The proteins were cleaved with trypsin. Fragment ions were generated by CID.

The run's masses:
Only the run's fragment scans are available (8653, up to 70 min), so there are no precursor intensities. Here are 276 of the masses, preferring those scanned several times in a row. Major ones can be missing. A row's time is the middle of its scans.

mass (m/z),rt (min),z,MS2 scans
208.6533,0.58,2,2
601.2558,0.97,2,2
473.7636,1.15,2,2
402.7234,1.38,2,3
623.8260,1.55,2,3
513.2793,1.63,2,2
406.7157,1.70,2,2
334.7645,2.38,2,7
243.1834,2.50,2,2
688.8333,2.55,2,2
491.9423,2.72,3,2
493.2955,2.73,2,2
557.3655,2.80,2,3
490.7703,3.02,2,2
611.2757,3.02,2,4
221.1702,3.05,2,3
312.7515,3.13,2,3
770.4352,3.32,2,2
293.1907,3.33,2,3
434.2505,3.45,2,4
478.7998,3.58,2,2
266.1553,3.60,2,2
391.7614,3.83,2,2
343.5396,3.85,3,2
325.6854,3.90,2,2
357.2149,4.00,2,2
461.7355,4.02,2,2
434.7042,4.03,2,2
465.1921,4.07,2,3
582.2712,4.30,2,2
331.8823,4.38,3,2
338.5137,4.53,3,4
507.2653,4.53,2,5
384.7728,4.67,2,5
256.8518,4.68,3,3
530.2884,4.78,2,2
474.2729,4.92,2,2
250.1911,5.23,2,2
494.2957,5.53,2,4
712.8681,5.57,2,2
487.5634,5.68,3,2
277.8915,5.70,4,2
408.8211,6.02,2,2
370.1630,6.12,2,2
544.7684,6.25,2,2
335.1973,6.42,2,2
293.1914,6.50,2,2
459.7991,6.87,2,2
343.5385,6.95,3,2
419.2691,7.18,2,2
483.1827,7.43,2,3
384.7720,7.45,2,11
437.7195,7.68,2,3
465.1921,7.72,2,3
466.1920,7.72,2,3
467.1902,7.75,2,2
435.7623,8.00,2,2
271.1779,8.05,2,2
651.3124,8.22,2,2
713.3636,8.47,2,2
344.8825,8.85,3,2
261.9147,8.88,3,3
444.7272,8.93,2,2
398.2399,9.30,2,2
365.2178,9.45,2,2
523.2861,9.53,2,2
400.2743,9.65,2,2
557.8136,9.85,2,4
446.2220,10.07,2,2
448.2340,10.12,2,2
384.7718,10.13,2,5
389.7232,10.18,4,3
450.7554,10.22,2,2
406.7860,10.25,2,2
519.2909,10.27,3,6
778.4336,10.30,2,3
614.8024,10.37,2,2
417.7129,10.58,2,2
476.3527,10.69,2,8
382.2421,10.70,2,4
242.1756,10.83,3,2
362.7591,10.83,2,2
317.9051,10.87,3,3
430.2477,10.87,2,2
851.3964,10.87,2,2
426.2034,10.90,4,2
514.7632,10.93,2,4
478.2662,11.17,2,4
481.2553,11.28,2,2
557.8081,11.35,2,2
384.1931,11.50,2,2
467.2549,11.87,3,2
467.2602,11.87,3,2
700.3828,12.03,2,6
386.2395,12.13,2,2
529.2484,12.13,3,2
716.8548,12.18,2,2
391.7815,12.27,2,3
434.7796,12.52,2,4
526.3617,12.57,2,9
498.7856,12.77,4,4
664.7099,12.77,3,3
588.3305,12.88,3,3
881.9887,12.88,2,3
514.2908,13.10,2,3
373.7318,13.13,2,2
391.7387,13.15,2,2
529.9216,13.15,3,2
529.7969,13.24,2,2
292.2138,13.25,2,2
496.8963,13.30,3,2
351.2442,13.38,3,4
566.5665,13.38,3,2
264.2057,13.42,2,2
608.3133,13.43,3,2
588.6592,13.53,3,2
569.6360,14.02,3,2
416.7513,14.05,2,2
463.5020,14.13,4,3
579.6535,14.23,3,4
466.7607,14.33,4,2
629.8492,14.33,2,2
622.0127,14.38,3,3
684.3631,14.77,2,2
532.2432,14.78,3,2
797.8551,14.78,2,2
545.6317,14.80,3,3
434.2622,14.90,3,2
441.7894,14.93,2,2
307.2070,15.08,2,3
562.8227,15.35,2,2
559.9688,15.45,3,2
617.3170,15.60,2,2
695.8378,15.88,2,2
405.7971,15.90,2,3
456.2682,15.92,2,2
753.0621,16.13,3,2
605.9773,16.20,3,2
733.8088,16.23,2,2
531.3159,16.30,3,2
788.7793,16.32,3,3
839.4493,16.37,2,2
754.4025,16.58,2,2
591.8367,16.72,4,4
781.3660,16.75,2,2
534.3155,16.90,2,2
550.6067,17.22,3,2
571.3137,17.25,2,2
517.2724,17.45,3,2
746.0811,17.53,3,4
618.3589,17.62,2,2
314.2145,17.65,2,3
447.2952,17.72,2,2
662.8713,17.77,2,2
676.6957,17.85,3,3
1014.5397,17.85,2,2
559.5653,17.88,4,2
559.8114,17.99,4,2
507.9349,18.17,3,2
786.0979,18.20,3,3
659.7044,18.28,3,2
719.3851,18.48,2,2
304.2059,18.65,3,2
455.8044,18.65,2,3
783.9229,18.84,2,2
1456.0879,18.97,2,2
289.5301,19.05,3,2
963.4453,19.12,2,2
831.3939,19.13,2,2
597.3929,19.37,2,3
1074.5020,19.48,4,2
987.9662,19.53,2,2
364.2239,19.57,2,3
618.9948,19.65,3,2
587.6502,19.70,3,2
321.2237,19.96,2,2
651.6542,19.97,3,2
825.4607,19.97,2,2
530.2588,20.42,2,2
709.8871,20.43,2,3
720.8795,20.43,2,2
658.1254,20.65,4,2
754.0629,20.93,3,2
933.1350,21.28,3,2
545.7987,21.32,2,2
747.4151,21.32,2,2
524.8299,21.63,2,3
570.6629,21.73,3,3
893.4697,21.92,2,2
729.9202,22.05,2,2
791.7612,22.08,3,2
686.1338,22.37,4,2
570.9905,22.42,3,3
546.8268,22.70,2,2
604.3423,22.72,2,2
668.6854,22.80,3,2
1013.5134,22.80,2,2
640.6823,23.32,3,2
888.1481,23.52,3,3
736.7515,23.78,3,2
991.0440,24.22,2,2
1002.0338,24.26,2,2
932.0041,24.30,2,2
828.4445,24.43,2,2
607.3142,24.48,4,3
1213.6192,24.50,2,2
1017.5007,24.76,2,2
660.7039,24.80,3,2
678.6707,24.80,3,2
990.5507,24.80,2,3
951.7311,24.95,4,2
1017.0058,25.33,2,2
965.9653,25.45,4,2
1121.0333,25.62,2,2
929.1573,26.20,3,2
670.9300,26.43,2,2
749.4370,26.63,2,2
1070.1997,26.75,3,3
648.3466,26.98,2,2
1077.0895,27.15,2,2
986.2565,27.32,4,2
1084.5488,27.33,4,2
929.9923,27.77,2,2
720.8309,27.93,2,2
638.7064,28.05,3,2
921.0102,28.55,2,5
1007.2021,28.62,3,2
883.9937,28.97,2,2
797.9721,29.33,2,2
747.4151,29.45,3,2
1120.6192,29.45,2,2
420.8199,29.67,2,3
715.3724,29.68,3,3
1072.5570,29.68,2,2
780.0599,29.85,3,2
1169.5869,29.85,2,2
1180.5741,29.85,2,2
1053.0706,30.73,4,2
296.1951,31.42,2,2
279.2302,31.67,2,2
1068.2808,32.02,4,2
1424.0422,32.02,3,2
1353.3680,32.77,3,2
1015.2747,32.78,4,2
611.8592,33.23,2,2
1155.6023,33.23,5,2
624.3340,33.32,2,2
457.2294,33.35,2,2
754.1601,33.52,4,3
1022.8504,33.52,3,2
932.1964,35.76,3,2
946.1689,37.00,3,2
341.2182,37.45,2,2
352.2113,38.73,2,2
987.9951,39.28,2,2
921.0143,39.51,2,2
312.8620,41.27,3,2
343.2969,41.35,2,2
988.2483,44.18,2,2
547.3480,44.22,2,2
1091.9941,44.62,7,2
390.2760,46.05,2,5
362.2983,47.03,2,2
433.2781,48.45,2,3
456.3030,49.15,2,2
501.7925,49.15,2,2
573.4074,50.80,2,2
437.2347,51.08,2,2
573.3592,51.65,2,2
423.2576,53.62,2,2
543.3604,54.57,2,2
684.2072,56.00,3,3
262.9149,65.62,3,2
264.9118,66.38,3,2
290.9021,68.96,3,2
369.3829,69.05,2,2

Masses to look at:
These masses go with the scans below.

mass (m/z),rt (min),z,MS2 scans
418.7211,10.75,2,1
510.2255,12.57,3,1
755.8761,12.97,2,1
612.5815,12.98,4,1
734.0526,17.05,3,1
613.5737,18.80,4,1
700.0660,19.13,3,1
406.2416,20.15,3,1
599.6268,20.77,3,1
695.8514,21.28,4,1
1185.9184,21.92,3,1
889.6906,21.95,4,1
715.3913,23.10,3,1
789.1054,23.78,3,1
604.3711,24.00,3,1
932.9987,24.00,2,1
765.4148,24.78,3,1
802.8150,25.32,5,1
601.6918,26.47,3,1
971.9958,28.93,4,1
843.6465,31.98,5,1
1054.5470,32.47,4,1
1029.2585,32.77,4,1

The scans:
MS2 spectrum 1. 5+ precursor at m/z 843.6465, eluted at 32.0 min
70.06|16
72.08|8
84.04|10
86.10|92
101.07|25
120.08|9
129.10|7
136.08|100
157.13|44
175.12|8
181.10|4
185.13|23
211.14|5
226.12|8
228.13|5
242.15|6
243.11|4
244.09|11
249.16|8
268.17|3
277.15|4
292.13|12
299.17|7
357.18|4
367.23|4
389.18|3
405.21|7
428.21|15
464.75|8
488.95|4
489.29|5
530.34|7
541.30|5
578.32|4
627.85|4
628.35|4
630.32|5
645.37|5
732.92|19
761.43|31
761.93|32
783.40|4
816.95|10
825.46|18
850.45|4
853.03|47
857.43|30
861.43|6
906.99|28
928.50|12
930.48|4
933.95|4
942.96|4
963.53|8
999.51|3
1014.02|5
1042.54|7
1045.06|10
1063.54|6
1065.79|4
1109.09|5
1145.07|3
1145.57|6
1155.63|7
First choice: ALNEINQFYQKFPQYLQYLYQGPIVLNPWDQVKR 0.99
Ion assignments: 70.06 imm. P, 72.08 imm. V, 84.04 imm. E-H2O, 86.10 imm. L/I, 101.07 imm. Q, 120.08 imm. F, 136.08 imm. Y, 157.13 a2, 175.12 y1, 185.13 b2, 211.14 PI internal, 226.12 PQ internal, 228.13 LN internal, 242.15 LQ internal, 243.11 NQ internal, 244.09 NE internal, 249.16 YL-CO internal, 268.17 GPI internal, 277.15 YL internal, 292.13 YQ internal, 299.17 b3, 357.18 LNE internal, 367.23 GPIV internal, 389.18 PQY internal, 405.21 QYL internal, 428.21 b4, 464.75 y7^2+, 488.95 y12^3+, 489.29 y12^3+ isotope, 530.34 y4, 541.30 b5, 578.32 y9^2+, 627.85 y10^2+, 628.35 y10^2+ isotope, 630.32 PQYLQ internal, 645.37 y5, 732.92 y12^2+, 761.43 y13^2+, 761.93 y13^2+ isotope, 783.40 b7, 816.95 y14-NH3^2+, 825.46 y14^2+, 861.43 b14^2+, 906.99 y15^2+, 928.50 y7, 942.96 b15^2+, 963.53 y16^2+, 999.51 b16^2+, 1042.54 y8, 1045.06 y17^2+, 1063.54 b17^2+, 1109.09 y18^2+, 1145.07 b18^2+, 1145.57 b18^2+ isotope, 1155.63 y9

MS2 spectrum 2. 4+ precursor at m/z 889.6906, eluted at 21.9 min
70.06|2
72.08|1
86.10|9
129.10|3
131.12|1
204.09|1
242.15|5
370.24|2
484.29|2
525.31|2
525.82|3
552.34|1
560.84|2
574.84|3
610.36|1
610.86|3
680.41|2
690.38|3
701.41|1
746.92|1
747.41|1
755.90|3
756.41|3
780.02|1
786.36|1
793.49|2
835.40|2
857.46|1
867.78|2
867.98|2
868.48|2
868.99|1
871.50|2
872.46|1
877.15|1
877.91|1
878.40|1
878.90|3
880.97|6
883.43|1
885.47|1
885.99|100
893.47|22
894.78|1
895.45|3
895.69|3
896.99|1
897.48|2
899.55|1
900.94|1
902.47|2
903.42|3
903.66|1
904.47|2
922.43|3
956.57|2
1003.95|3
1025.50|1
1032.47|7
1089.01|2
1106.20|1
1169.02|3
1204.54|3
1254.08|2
First choice: IQKNPVLQQVAC[Carbamidomethyl]LGYSSVVNRYC[Carbamidomethyl]SQTSAC[Carbamidomethyl]PK 0.99
Ion assignments: 70.06 imm. P, 72.08 imm. V, 86.10 imm. L/I, 129.10 y1-H2O, 242.15 b2, 370.24 b3, 484.29 b4, 525.31 b9^2+, 574.84 b10^2+, 610.36 b11^2+, 680.41 b6, 690.38 b12^2+, 746.92 b13^2+, 747.41 b13^2+ isotope, 793.49 b7, 835.40 y14^2+, 878.40 y8, 878.90 y15^2+, 893.47 b23^3+, 922.43 y16^2+, 1003.95 y17^2+, 1032.47 y18^2+, 1089.01 y19^2+, 1169.02 y20^2+, 1204.54 y21^2+, 1254.08 y22^2+

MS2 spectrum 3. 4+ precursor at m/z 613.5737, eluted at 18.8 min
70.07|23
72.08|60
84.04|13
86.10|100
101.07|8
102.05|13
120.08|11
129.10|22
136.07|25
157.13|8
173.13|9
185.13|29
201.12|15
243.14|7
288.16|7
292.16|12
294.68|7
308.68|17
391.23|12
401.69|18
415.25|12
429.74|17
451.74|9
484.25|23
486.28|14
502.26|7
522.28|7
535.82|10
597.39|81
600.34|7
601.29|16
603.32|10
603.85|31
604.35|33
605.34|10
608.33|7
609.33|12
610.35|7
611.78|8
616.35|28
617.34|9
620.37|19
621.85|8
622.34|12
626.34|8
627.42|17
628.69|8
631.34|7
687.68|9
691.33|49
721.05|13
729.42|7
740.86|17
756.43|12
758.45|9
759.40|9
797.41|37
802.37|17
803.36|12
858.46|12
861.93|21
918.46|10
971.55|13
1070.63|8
First choice: YKVPQLEIVPN[Ammonia-loss]SAEERLHSMK 0.30
Ion assignments: 70.07 imm. P, 72.08 imm. V, 84.04 imm. E-H2O, 86.10 imm. L/I, 101.07 imm. Q, 102.05 imm. E, 129.10 y1-H2O, 136.07 imm. Y, 292.16 b2, 308.68 b5^2+, 391.23 b3, 429.74 b7^2+, 486.28 b8^2+, 535.82 b9^2+, 609.33 p-NH3^4+, 616.35 b5, 687.68 y18^3+, 691.33 y12^2+, 729.42 b6, 740.86 y13^2+, 797.41 y14^2+, 858.46 b7, 861.93 y15^2+, 918.46 y16^2+, 971.55 b8, 1070.63 b9

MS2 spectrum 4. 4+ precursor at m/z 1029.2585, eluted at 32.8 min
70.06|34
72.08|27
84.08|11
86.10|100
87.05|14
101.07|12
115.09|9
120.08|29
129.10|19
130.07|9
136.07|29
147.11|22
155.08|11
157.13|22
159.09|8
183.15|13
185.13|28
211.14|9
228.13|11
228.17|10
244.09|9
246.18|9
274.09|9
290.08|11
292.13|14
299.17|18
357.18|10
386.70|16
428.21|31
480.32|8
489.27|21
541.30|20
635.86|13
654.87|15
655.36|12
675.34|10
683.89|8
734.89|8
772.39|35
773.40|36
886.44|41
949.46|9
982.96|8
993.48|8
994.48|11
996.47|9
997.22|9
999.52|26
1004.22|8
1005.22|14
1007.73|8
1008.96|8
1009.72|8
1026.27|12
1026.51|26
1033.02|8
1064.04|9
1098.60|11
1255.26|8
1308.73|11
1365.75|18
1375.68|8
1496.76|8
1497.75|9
First choice: AN[Deamidated]QC[Carbamidomethyl]AVLIYTSGTVGPPKGVMLSHDNITWTAGAAARDNR 0.25; ANQC[Carbamidomethyl]AVLIYTSGTVGPPKGVMLSHDN[Deamidated]ITWTAGAAARDNR 0.15; ANQC[Carbamidomethyl]AVLIYTSGTVGPPKGVMLSHDNITWTAGAAARDN[Deamidated]R 0.10; IELLVGC[Carbamidomethyl]IAELSEMEENMLLRHGENDFSVMYSTRK 0.10
Ion assignments under the best match: 70.06 imm. P, 72.08 imm. V, 84.08 imm. K-NH3, 86.10 imm. L/I, 87.05 imm. N, 101.07 imm. Q, 136.07 imm. Y, 159.09 imm. W, 773.40 y7, 999.52 b20-NH3^2+

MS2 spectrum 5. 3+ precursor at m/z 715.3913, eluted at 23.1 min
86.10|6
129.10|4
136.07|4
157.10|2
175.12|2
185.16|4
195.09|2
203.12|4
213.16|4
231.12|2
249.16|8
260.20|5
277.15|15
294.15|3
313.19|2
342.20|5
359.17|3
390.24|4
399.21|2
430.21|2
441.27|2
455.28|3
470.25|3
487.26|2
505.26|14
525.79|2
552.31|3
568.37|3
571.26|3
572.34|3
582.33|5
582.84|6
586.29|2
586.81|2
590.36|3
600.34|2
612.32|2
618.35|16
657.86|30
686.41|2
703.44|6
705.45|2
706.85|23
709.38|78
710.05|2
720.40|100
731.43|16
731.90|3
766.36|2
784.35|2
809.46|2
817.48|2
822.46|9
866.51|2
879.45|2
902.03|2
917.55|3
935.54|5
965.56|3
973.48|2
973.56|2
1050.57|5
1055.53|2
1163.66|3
First choice: HGVYNPDKIFGVTTLDIVR 0.90
Ion assignments: 86.10 imm. L/I, 136.07 imm. Y, 175.12 y1, 195.09 b2, 294.15 b3, 342.20 LDI internal, 441.27 LDIV internal, 552.31 y10-NH3^2+, 571.26 b5, 586.29 b10^2+, 709.38 p-H2O^3+, 817.48 y7, 879.45 b16^2+, 973.56 y9

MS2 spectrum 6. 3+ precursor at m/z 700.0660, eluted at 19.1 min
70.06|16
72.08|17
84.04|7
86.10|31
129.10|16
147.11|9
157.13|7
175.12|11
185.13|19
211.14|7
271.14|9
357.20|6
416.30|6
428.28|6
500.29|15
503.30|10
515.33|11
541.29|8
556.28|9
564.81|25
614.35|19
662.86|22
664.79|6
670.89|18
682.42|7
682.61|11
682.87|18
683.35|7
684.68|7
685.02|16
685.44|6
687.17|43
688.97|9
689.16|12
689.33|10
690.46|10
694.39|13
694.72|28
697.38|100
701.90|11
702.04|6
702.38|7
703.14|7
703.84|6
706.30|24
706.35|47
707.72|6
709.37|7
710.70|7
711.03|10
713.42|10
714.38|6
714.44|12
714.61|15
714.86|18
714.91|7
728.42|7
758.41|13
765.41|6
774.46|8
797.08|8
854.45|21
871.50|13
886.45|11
First choice: unassigned

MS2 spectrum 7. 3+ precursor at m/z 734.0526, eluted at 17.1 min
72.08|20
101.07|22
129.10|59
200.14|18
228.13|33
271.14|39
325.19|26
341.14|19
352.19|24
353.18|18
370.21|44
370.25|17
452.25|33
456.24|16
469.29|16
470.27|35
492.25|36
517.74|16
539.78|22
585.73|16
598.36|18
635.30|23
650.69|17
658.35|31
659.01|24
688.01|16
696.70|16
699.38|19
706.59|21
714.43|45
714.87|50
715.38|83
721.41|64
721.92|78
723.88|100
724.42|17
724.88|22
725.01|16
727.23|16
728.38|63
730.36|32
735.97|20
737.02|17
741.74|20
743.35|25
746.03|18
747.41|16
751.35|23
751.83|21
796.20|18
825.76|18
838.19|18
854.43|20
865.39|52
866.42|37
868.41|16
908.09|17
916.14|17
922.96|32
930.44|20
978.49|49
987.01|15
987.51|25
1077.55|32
First choice: NLKIETNPCREETEIVVGR 0.55
Ion assignments: 72.08 imm. V, 200.14 a2, 228.13 b2, 598.36 b5, 728.38 p-NH3^3+, 866.42 y15^2+, 922.96 y16^2+, 978.49 y17-NH3^2+, 987.01 y17^2+, 987.51 y17^2+ isotope

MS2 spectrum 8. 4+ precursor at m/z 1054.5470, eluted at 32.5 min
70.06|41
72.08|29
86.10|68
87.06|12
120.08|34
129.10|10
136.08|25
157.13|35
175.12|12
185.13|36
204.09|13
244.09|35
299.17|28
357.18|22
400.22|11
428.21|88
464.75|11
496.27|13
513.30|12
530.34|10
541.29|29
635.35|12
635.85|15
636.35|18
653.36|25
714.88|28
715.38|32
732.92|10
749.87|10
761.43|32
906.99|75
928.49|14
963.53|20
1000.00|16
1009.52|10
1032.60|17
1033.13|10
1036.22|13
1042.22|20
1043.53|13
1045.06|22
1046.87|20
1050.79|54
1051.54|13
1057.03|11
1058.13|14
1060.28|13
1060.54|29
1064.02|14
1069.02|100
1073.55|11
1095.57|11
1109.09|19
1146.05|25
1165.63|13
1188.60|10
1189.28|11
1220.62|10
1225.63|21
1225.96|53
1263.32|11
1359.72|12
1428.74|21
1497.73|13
Against scan 1, the neutral mass is about 0.96 Da heavier. Shared peaks include scan 1's y7, y7^2+, y12^2+, y13^2+, y15^2+, y16^2+, y17^2+ and y18^2+. Shifted by that mass, divided by the ion's charge: that scan's b16^2+ to 1000.00, b17^2+ to 1064.02.
First choice: ALNEIN[Deamidated]QFYQKFPQYLQYLYQGPIVLNPWDQVKR 0.50; ALNEINQFYQ[Deamidated]KFPQYLQYLYQGPIVLNPWDQVKR 0.15; ALNEINQ[Deamidated]FYQKFPQYLQYLYQGPIVLNPWDQVKR 0.15
Localization is not certain.
Ion assignments under the best match: 70.06 imm. P, 72.08 imm. V, 86.10 imm. L/I, 87.06 imm. N, 120.08 imm. F, 136.08 imm. Y, 157.13 a2, 175.12 y1, 185.13 b2, 244.09 NE internal, 299.17 b3, 357.18 LNE internal, 400.22 a4, 428.21 b4, 464.75 y7^2+, 513.30 a5, 530.34 y4, 541.29 b5, 732.92 y12^2+, 761.43 y13^2+, 906.99 y15^2+, 928.49 y7, 963.53 y16^2+, 1000.00 b16^2+, 1045.06 y17^2+, 1064.02 b17^2+, 1095.57 y26^3+, 1109.09 y18^2+, 1165.63 y19^2+, 1225.63 y29^3+, 1225.96 y29^3+ isotope, 1263.32 y30^3+, 1359.72 y22^2+, 1497.73 b12

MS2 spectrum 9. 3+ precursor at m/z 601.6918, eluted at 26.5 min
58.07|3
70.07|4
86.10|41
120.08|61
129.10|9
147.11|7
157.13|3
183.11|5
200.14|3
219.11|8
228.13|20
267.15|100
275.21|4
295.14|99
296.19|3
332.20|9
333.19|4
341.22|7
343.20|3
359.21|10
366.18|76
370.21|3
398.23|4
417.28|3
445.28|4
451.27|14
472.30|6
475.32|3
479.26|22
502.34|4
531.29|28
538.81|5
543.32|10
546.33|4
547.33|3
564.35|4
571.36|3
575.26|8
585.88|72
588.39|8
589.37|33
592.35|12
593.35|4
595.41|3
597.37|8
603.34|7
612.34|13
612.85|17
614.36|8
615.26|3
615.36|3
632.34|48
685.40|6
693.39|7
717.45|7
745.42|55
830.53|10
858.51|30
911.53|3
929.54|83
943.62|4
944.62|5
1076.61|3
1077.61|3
First choice: LKFLPTFSLAAAALPSR 0.45
Ion assignments: 70.07 imm. P, 86.10 imm. L/I, 120.08 imm. F, 228.13 y4-NH3^2+, 343.20 y7^2+, 359.21 y3, 370.21 y8-NH3^2+, 502.34 b4, 543.32 y5, 614.36 y6, 685.40 y7

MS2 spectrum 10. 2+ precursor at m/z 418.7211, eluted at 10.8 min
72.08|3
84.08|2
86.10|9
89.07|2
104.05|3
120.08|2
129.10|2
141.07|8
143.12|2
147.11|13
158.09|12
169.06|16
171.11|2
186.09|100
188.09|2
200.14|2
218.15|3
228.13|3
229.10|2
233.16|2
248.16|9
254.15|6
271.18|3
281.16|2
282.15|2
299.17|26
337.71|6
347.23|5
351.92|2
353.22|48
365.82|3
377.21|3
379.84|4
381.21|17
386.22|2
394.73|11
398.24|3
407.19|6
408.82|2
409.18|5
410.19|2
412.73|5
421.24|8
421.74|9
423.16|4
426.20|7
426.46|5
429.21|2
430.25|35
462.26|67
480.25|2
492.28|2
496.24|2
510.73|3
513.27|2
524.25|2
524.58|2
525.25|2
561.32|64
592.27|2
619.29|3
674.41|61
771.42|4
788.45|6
First choice: no peptide assigned

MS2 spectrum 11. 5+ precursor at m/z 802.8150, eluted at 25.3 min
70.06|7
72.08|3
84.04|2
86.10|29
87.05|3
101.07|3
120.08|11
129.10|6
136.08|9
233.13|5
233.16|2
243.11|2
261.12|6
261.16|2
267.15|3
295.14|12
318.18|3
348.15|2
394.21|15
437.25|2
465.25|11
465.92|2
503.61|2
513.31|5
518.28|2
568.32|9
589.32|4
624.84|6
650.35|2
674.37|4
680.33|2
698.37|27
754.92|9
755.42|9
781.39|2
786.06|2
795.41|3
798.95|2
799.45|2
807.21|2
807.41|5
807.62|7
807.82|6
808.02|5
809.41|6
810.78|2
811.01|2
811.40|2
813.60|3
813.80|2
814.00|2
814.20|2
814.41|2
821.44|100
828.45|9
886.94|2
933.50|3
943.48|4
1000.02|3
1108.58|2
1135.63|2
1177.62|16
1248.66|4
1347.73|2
First choice: YPSYGLNYYQQKPVALINNQFLPYPYYAKPAAVR 0.90
Ion assignments: 70.06 imm. P, 72.08 imm. V, 84.04 imm. Q-NH3, 86.10 imm. L/I, 87.05 imm. N, 101.07 imm. Q, 120.08 imm. F, 136.08 imm. Y, 261.12 b2, 348.15 b3, 465.92 y12^3+, 503.61 y13^3+, 513.31 y5, 568.32 y10^2+, 698.37 y12^2+, 754.92 y13^2+, 755.42 y13^2+ isotope, 828.45 y14^2+, 886.94 b15^2+, 943.48 b16^2+, 1000.02 b17^2+, 1135.63 y10

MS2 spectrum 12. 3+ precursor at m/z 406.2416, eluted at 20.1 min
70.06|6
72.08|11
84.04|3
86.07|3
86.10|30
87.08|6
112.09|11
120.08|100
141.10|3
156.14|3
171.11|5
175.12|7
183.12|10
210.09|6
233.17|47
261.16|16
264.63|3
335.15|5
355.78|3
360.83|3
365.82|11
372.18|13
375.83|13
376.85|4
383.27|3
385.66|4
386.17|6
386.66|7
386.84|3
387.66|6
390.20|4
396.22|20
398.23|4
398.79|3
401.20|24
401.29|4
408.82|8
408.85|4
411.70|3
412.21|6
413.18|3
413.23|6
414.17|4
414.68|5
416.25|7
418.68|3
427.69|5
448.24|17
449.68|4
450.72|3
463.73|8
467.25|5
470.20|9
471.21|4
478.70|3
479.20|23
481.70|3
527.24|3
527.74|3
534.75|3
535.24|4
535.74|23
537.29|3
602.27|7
First choice: no confident match

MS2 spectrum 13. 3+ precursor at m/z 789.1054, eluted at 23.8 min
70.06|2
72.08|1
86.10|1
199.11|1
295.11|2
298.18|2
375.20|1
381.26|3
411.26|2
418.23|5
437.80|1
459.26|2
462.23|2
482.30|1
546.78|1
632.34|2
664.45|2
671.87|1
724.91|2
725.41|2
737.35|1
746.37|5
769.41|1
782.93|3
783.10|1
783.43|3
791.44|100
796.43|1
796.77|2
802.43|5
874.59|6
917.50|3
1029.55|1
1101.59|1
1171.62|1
First choice: AIRLPLPLPSSSDTPTSTLPSSK 0.60
Ion assignments: 70.06 imm. P, 86.10 imm. L/I, 298.18 LPS internal, 381.26 b7^2+, 418.23 y4, 437.80 b8^2+, 459.26 y9^2+, 664.45 b6, 724.91 b14^2+, 725.41 b14^2+ isotope, 737.35 y15-H2O^2+, 746.37 y15^2+, 783.10 p-H2O^3+, 783.43 p-NH3^3+, 802.43 y8-H2O, 874.59 b8, 917.50 y9, 1101.59 b22-NH3^2+

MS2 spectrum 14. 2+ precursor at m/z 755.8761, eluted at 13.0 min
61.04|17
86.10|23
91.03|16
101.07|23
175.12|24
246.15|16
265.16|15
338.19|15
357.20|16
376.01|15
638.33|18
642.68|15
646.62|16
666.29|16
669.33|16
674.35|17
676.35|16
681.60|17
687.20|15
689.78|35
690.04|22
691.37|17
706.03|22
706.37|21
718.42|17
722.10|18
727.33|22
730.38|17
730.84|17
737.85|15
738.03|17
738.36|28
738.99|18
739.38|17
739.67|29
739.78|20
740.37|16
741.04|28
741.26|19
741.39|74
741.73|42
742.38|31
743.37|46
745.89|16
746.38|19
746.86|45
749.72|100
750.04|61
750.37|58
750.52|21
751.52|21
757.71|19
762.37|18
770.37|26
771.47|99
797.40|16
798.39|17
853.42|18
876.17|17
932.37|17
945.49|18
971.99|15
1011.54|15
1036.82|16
First choice: unidentified

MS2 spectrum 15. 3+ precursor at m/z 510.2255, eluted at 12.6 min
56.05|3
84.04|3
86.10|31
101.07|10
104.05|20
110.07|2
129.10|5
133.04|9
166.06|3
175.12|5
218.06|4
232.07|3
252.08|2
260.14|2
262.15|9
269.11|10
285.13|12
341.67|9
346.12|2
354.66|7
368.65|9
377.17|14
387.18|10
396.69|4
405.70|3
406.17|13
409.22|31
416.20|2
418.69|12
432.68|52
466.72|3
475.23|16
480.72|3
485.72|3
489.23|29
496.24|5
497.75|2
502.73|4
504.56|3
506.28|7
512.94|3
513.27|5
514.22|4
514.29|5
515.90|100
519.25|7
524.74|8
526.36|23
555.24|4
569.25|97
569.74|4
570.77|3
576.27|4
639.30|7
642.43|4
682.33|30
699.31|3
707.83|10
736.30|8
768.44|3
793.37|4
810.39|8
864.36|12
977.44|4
First choice: unassigned

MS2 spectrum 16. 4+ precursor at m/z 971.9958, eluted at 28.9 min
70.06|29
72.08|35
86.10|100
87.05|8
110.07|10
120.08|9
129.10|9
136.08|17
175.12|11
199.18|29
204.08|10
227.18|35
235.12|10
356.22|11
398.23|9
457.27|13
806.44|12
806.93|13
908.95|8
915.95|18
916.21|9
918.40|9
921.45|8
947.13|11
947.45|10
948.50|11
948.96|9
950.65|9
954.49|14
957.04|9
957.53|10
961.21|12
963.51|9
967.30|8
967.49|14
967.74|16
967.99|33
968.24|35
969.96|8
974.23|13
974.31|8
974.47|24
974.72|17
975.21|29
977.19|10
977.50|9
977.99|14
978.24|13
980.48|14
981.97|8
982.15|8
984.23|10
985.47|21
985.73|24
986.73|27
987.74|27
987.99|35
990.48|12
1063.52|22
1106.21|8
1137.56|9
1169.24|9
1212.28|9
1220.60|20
First choice: IIETLQHIVLNNQQDFHDDVSYRFLEVVQLCR 0.60
Ion assignments: 72.08 imm. V, 86.10 imm. L/I, 87.05 imm. N, 110.07 imm. H, 120.08 imm. F, 136.08 imm. Y, 175.12 y1, 199.18 a2, 227.18 b2, 356.22 b3, 457.27 b4, 806.44 y13^2+, 806.93 y13^2+ isotope, 967.49 p-H2O^4+, 967.74 p-NH3^4+, 967.99 p-NH3^4+ isotope, 968.24 p-NH3^4+ 2nd isotope, 1063.52 y17^2+, 1137.56 b19^2+

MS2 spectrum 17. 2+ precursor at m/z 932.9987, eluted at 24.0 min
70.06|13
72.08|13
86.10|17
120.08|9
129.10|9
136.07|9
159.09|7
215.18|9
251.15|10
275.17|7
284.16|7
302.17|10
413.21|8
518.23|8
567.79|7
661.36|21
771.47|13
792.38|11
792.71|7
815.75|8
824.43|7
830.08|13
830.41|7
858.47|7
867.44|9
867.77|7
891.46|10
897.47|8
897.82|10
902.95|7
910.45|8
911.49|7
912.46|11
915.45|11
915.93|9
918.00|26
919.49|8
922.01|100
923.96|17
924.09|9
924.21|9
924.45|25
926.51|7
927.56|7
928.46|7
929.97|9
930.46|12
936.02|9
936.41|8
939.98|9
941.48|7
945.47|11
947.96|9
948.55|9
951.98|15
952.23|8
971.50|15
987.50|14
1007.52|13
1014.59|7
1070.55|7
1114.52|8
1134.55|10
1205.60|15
First choice: TCDVVVKLPDMILYQK 0.30
Ion assignments: 70.06 imm. P, 72.08 imm. V, 86.10 imm. L/I, 129.10 y1-H2O, 136.07 imm. Y, 275.17 y2, 518.23 b5, 858.47 b8, 1007.52 y8, 1070.55 b10

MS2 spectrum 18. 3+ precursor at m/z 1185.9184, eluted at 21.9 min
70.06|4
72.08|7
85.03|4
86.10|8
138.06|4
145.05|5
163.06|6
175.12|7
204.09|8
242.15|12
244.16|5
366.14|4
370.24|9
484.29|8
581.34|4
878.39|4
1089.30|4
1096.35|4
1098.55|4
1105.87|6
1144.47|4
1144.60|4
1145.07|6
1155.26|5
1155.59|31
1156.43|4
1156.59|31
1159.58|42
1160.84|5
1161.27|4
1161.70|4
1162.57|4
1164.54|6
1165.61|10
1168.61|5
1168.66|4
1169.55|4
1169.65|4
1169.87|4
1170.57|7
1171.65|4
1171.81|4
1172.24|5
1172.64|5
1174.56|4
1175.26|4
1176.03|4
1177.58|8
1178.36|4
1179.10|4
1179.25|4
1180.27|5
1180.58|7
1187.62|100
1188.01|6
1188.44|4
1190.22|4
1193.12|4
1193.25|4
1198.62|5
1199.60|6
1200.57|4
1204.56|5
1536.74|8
Same neutral mass as scan 2, in a different charge state and at about the same time. Shared peaks include that scan's b2, b3, b4, y8 and y21^2+.
First choice: IQKNPVLQQVAC[Carbamidomethyl]LGYSSVVNRYC[Carbamidomethyl]SQTSAC[Carbamidomethyl]PK 0.60
Ion assignments: 70.06 imm. P, 72.08 imm. V, 86.10 imm. L/I, 242.15 b2, 244.16 y2, 370.24 b3, 484.29 b4, 581.34 b5, 878.39 y8, 1204.56 y21^2+, 1536.74 y27^2+

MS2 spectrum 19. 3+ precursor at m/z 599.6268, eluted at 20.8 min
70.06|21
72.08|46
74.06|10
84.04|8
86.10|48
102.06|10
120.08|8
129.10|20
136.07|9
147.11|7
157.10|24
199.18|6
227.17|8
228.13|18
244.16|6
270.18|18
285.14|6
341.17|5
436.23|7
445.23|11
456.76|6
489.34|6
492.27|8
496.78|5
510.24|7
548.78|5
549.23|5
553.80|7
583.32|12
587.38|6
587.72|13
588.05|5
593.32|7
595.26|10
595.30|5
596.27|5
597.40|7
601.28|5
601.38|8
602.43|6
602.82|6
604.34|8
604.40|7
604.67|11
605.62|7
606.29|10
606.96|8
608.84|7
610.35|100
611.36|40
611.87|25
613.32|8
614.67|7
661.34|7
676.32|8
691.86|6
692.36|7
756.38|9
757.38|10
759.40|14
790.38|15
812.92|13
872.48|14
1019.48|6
First choice: none found

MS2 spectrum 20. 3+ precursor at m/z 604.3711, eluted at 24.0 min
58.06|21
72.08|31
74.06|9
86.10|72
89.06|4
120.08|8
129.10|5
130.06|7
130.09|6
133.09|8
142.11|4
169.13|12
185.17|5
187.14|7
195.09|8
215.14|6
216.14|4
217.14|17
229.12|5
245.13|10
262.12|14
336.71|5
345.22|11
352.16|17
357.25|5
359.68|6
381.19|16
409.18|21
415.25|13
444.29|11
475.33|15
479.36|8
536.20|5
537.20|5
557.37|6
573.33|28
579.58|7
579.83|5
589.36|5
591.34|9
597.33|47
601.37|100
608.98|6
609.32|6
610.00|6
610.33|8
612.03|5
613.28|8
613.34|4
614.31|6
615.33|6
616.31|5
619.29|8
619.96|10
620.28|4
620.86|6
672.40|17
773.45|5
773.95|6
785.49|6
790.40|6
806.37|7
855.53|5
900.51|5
First choice: SLKLTQALTGQLSIPIK 0.90
Ion assignments: 74.06 y1^2+, 86.10 imm. L/I, 129.10 y1-H2O, 130.09 y1-NH3, 357.25 y3, 557.37 y5, 855.53 b8

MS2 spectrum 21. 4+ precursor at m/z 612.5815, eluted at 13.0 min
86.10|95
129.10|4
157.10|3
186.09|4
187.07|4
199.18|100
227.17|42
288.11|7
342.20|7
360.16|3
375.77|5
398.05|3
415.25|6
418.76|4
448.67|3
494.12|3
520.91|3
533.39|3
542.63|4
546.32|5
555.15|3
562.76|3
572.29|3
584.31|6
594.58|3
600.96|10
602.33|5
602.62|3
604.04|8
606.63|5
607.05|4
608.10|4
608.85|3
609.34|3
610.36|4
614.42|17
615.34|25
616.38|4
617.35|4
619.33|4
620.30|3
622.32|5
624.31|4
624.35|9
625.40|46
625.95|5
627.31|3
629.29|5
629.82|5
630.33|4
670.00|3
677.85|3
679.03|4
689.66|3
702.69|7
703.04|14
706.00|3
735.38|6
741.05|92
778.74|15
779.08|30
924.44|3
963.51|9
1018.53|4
First choice: IIDATSSGPKEEKKPSLYENIK 0.90
Ion assignments: 86.10 imm. L/I, 129.10 y1-H2O, 199.18 a2, 227.17 b2, 342.20 b3, 584.31 y21^4+, 610.36 y10^2+, 679.03 y18^3+, 702.69 y19^3+, 741.05 y20^3+, 778.74 y21^3+, 779.08 y21^3+ isotope, 963.51 y8

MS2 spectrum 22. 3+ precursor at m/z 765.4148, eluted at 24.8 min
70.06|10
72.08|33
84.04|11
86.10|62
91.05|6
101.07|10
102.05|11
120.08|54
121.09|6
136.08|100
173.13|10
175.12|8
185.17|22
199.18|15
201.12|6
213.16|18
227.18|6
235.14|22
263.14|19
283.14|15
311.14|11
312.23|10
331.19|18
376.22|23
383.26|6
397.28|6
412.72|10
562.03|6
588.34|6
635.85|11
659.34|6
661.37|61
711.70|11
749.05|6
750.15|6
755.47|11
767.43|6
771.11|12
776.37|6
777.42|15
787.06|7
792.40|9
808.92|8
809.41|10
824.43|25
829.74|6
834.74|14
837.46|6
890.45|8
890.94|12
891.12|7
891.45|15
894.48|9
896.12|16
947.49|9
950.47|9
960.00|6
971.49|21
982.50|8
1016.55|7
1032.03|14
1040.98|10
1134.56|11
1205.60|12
First choice: VYLMNSPNTVFPSDIITKVR 0.90
Ion assignments: 70.06 imm. P, 72.08 imm. V, 86.10 imm. L/I, 120.08 imm. F, 121.09 imm. F isotope, 136.08 imm. Y, 175.12 y1, 235.14 a2, 263.14 b2, 376.22 b3, 588.34 y10^2+, 837.46 y15^2+, 894.48 y16^2+, 960.00 y17^2+, 1016.55 y18^2+

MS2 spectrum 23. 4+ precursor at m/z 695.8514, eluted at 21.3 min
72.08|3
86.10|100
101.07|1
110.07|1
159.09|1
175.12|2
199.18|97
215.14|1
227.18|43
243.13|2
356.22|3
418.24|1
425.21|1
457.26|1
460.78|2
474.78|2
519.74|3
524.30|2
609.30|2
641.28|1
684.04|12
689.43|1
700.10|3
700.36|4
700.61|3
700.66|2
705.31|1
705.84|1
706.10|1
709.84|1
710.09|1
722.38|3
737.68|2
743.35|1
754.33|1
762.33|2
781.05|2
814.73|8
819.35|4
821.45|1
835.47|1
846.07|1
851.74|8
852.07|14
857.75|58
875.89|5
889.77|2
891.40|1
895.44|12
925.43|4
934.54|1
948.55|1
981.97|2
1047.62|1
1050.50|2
First choice: unidentified

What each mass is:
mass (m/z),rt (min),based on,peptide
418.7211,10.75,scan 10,unknown
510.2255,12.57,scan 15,unknown
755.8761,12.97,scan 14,unknown
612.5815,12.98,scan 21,IIDATSSGPKEEKKPSLYENIK
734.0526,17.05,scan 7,NLKIETNPCREETEIVVGR (uncertain)
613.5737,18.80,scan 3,YKVPQLEIVPN[Ammonia-loss]SAEERLHSMK (only a guess)
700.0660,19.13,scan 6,unknown
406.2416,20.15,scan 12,unknown
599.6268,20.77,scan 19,unknown
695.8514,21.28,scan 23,unknown
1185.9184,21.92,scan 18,IQKNPVLQQVAC[Carbamidomethyl]LGYSSVVNRYC[Carbamidomethyl]SQTSAC[Carbamidomethyl]PK (uncertain)
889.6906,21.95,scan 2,IQKNPVLQQVAC[Carbamidomethyl]LGYSSVVNRYC[Carbamidomethyl]SQTSAC[Carbamidomethyl]PK
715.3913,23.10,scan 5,HGVYNPDKIFGVTTLDIVR
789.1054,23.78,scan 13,AIRLPLPLPSSSDTPTSTLPSSK (uncertain)
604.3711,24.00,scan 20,SLKLTQALTGQLSIPIK
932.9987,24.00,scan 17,TCDVVVKLPDMILYQK (only a guess)
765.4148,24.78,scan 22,VYLMNSPNTVFPSDIITKVR
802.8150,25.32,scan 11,YPSYGLNYYQQKPVALINNQFLPYPYYAKPAAVR
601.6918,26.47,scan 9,LKFLPTFSLAAAALPSR (only a guess)
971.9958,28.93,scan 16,IIETLQHIVLNNQQDFHDDVSYRFLEVVQLCR (uncertain)
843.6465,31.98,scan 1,ALNEINQFYQKFPQYLQYLYQGPIVLNPWDQVKR
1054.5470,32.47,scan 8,ALNEIN[Deamidated]QFYQKFPQYLQYLYQGPIVLNPWDQVKR (site uncertain)
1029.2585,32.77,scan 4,AN[Deamidated]QC[Carbamidomethyl]AVLIYTSGTVGPPKGVMLSHDNITWTAGAAARDNR (only a guess)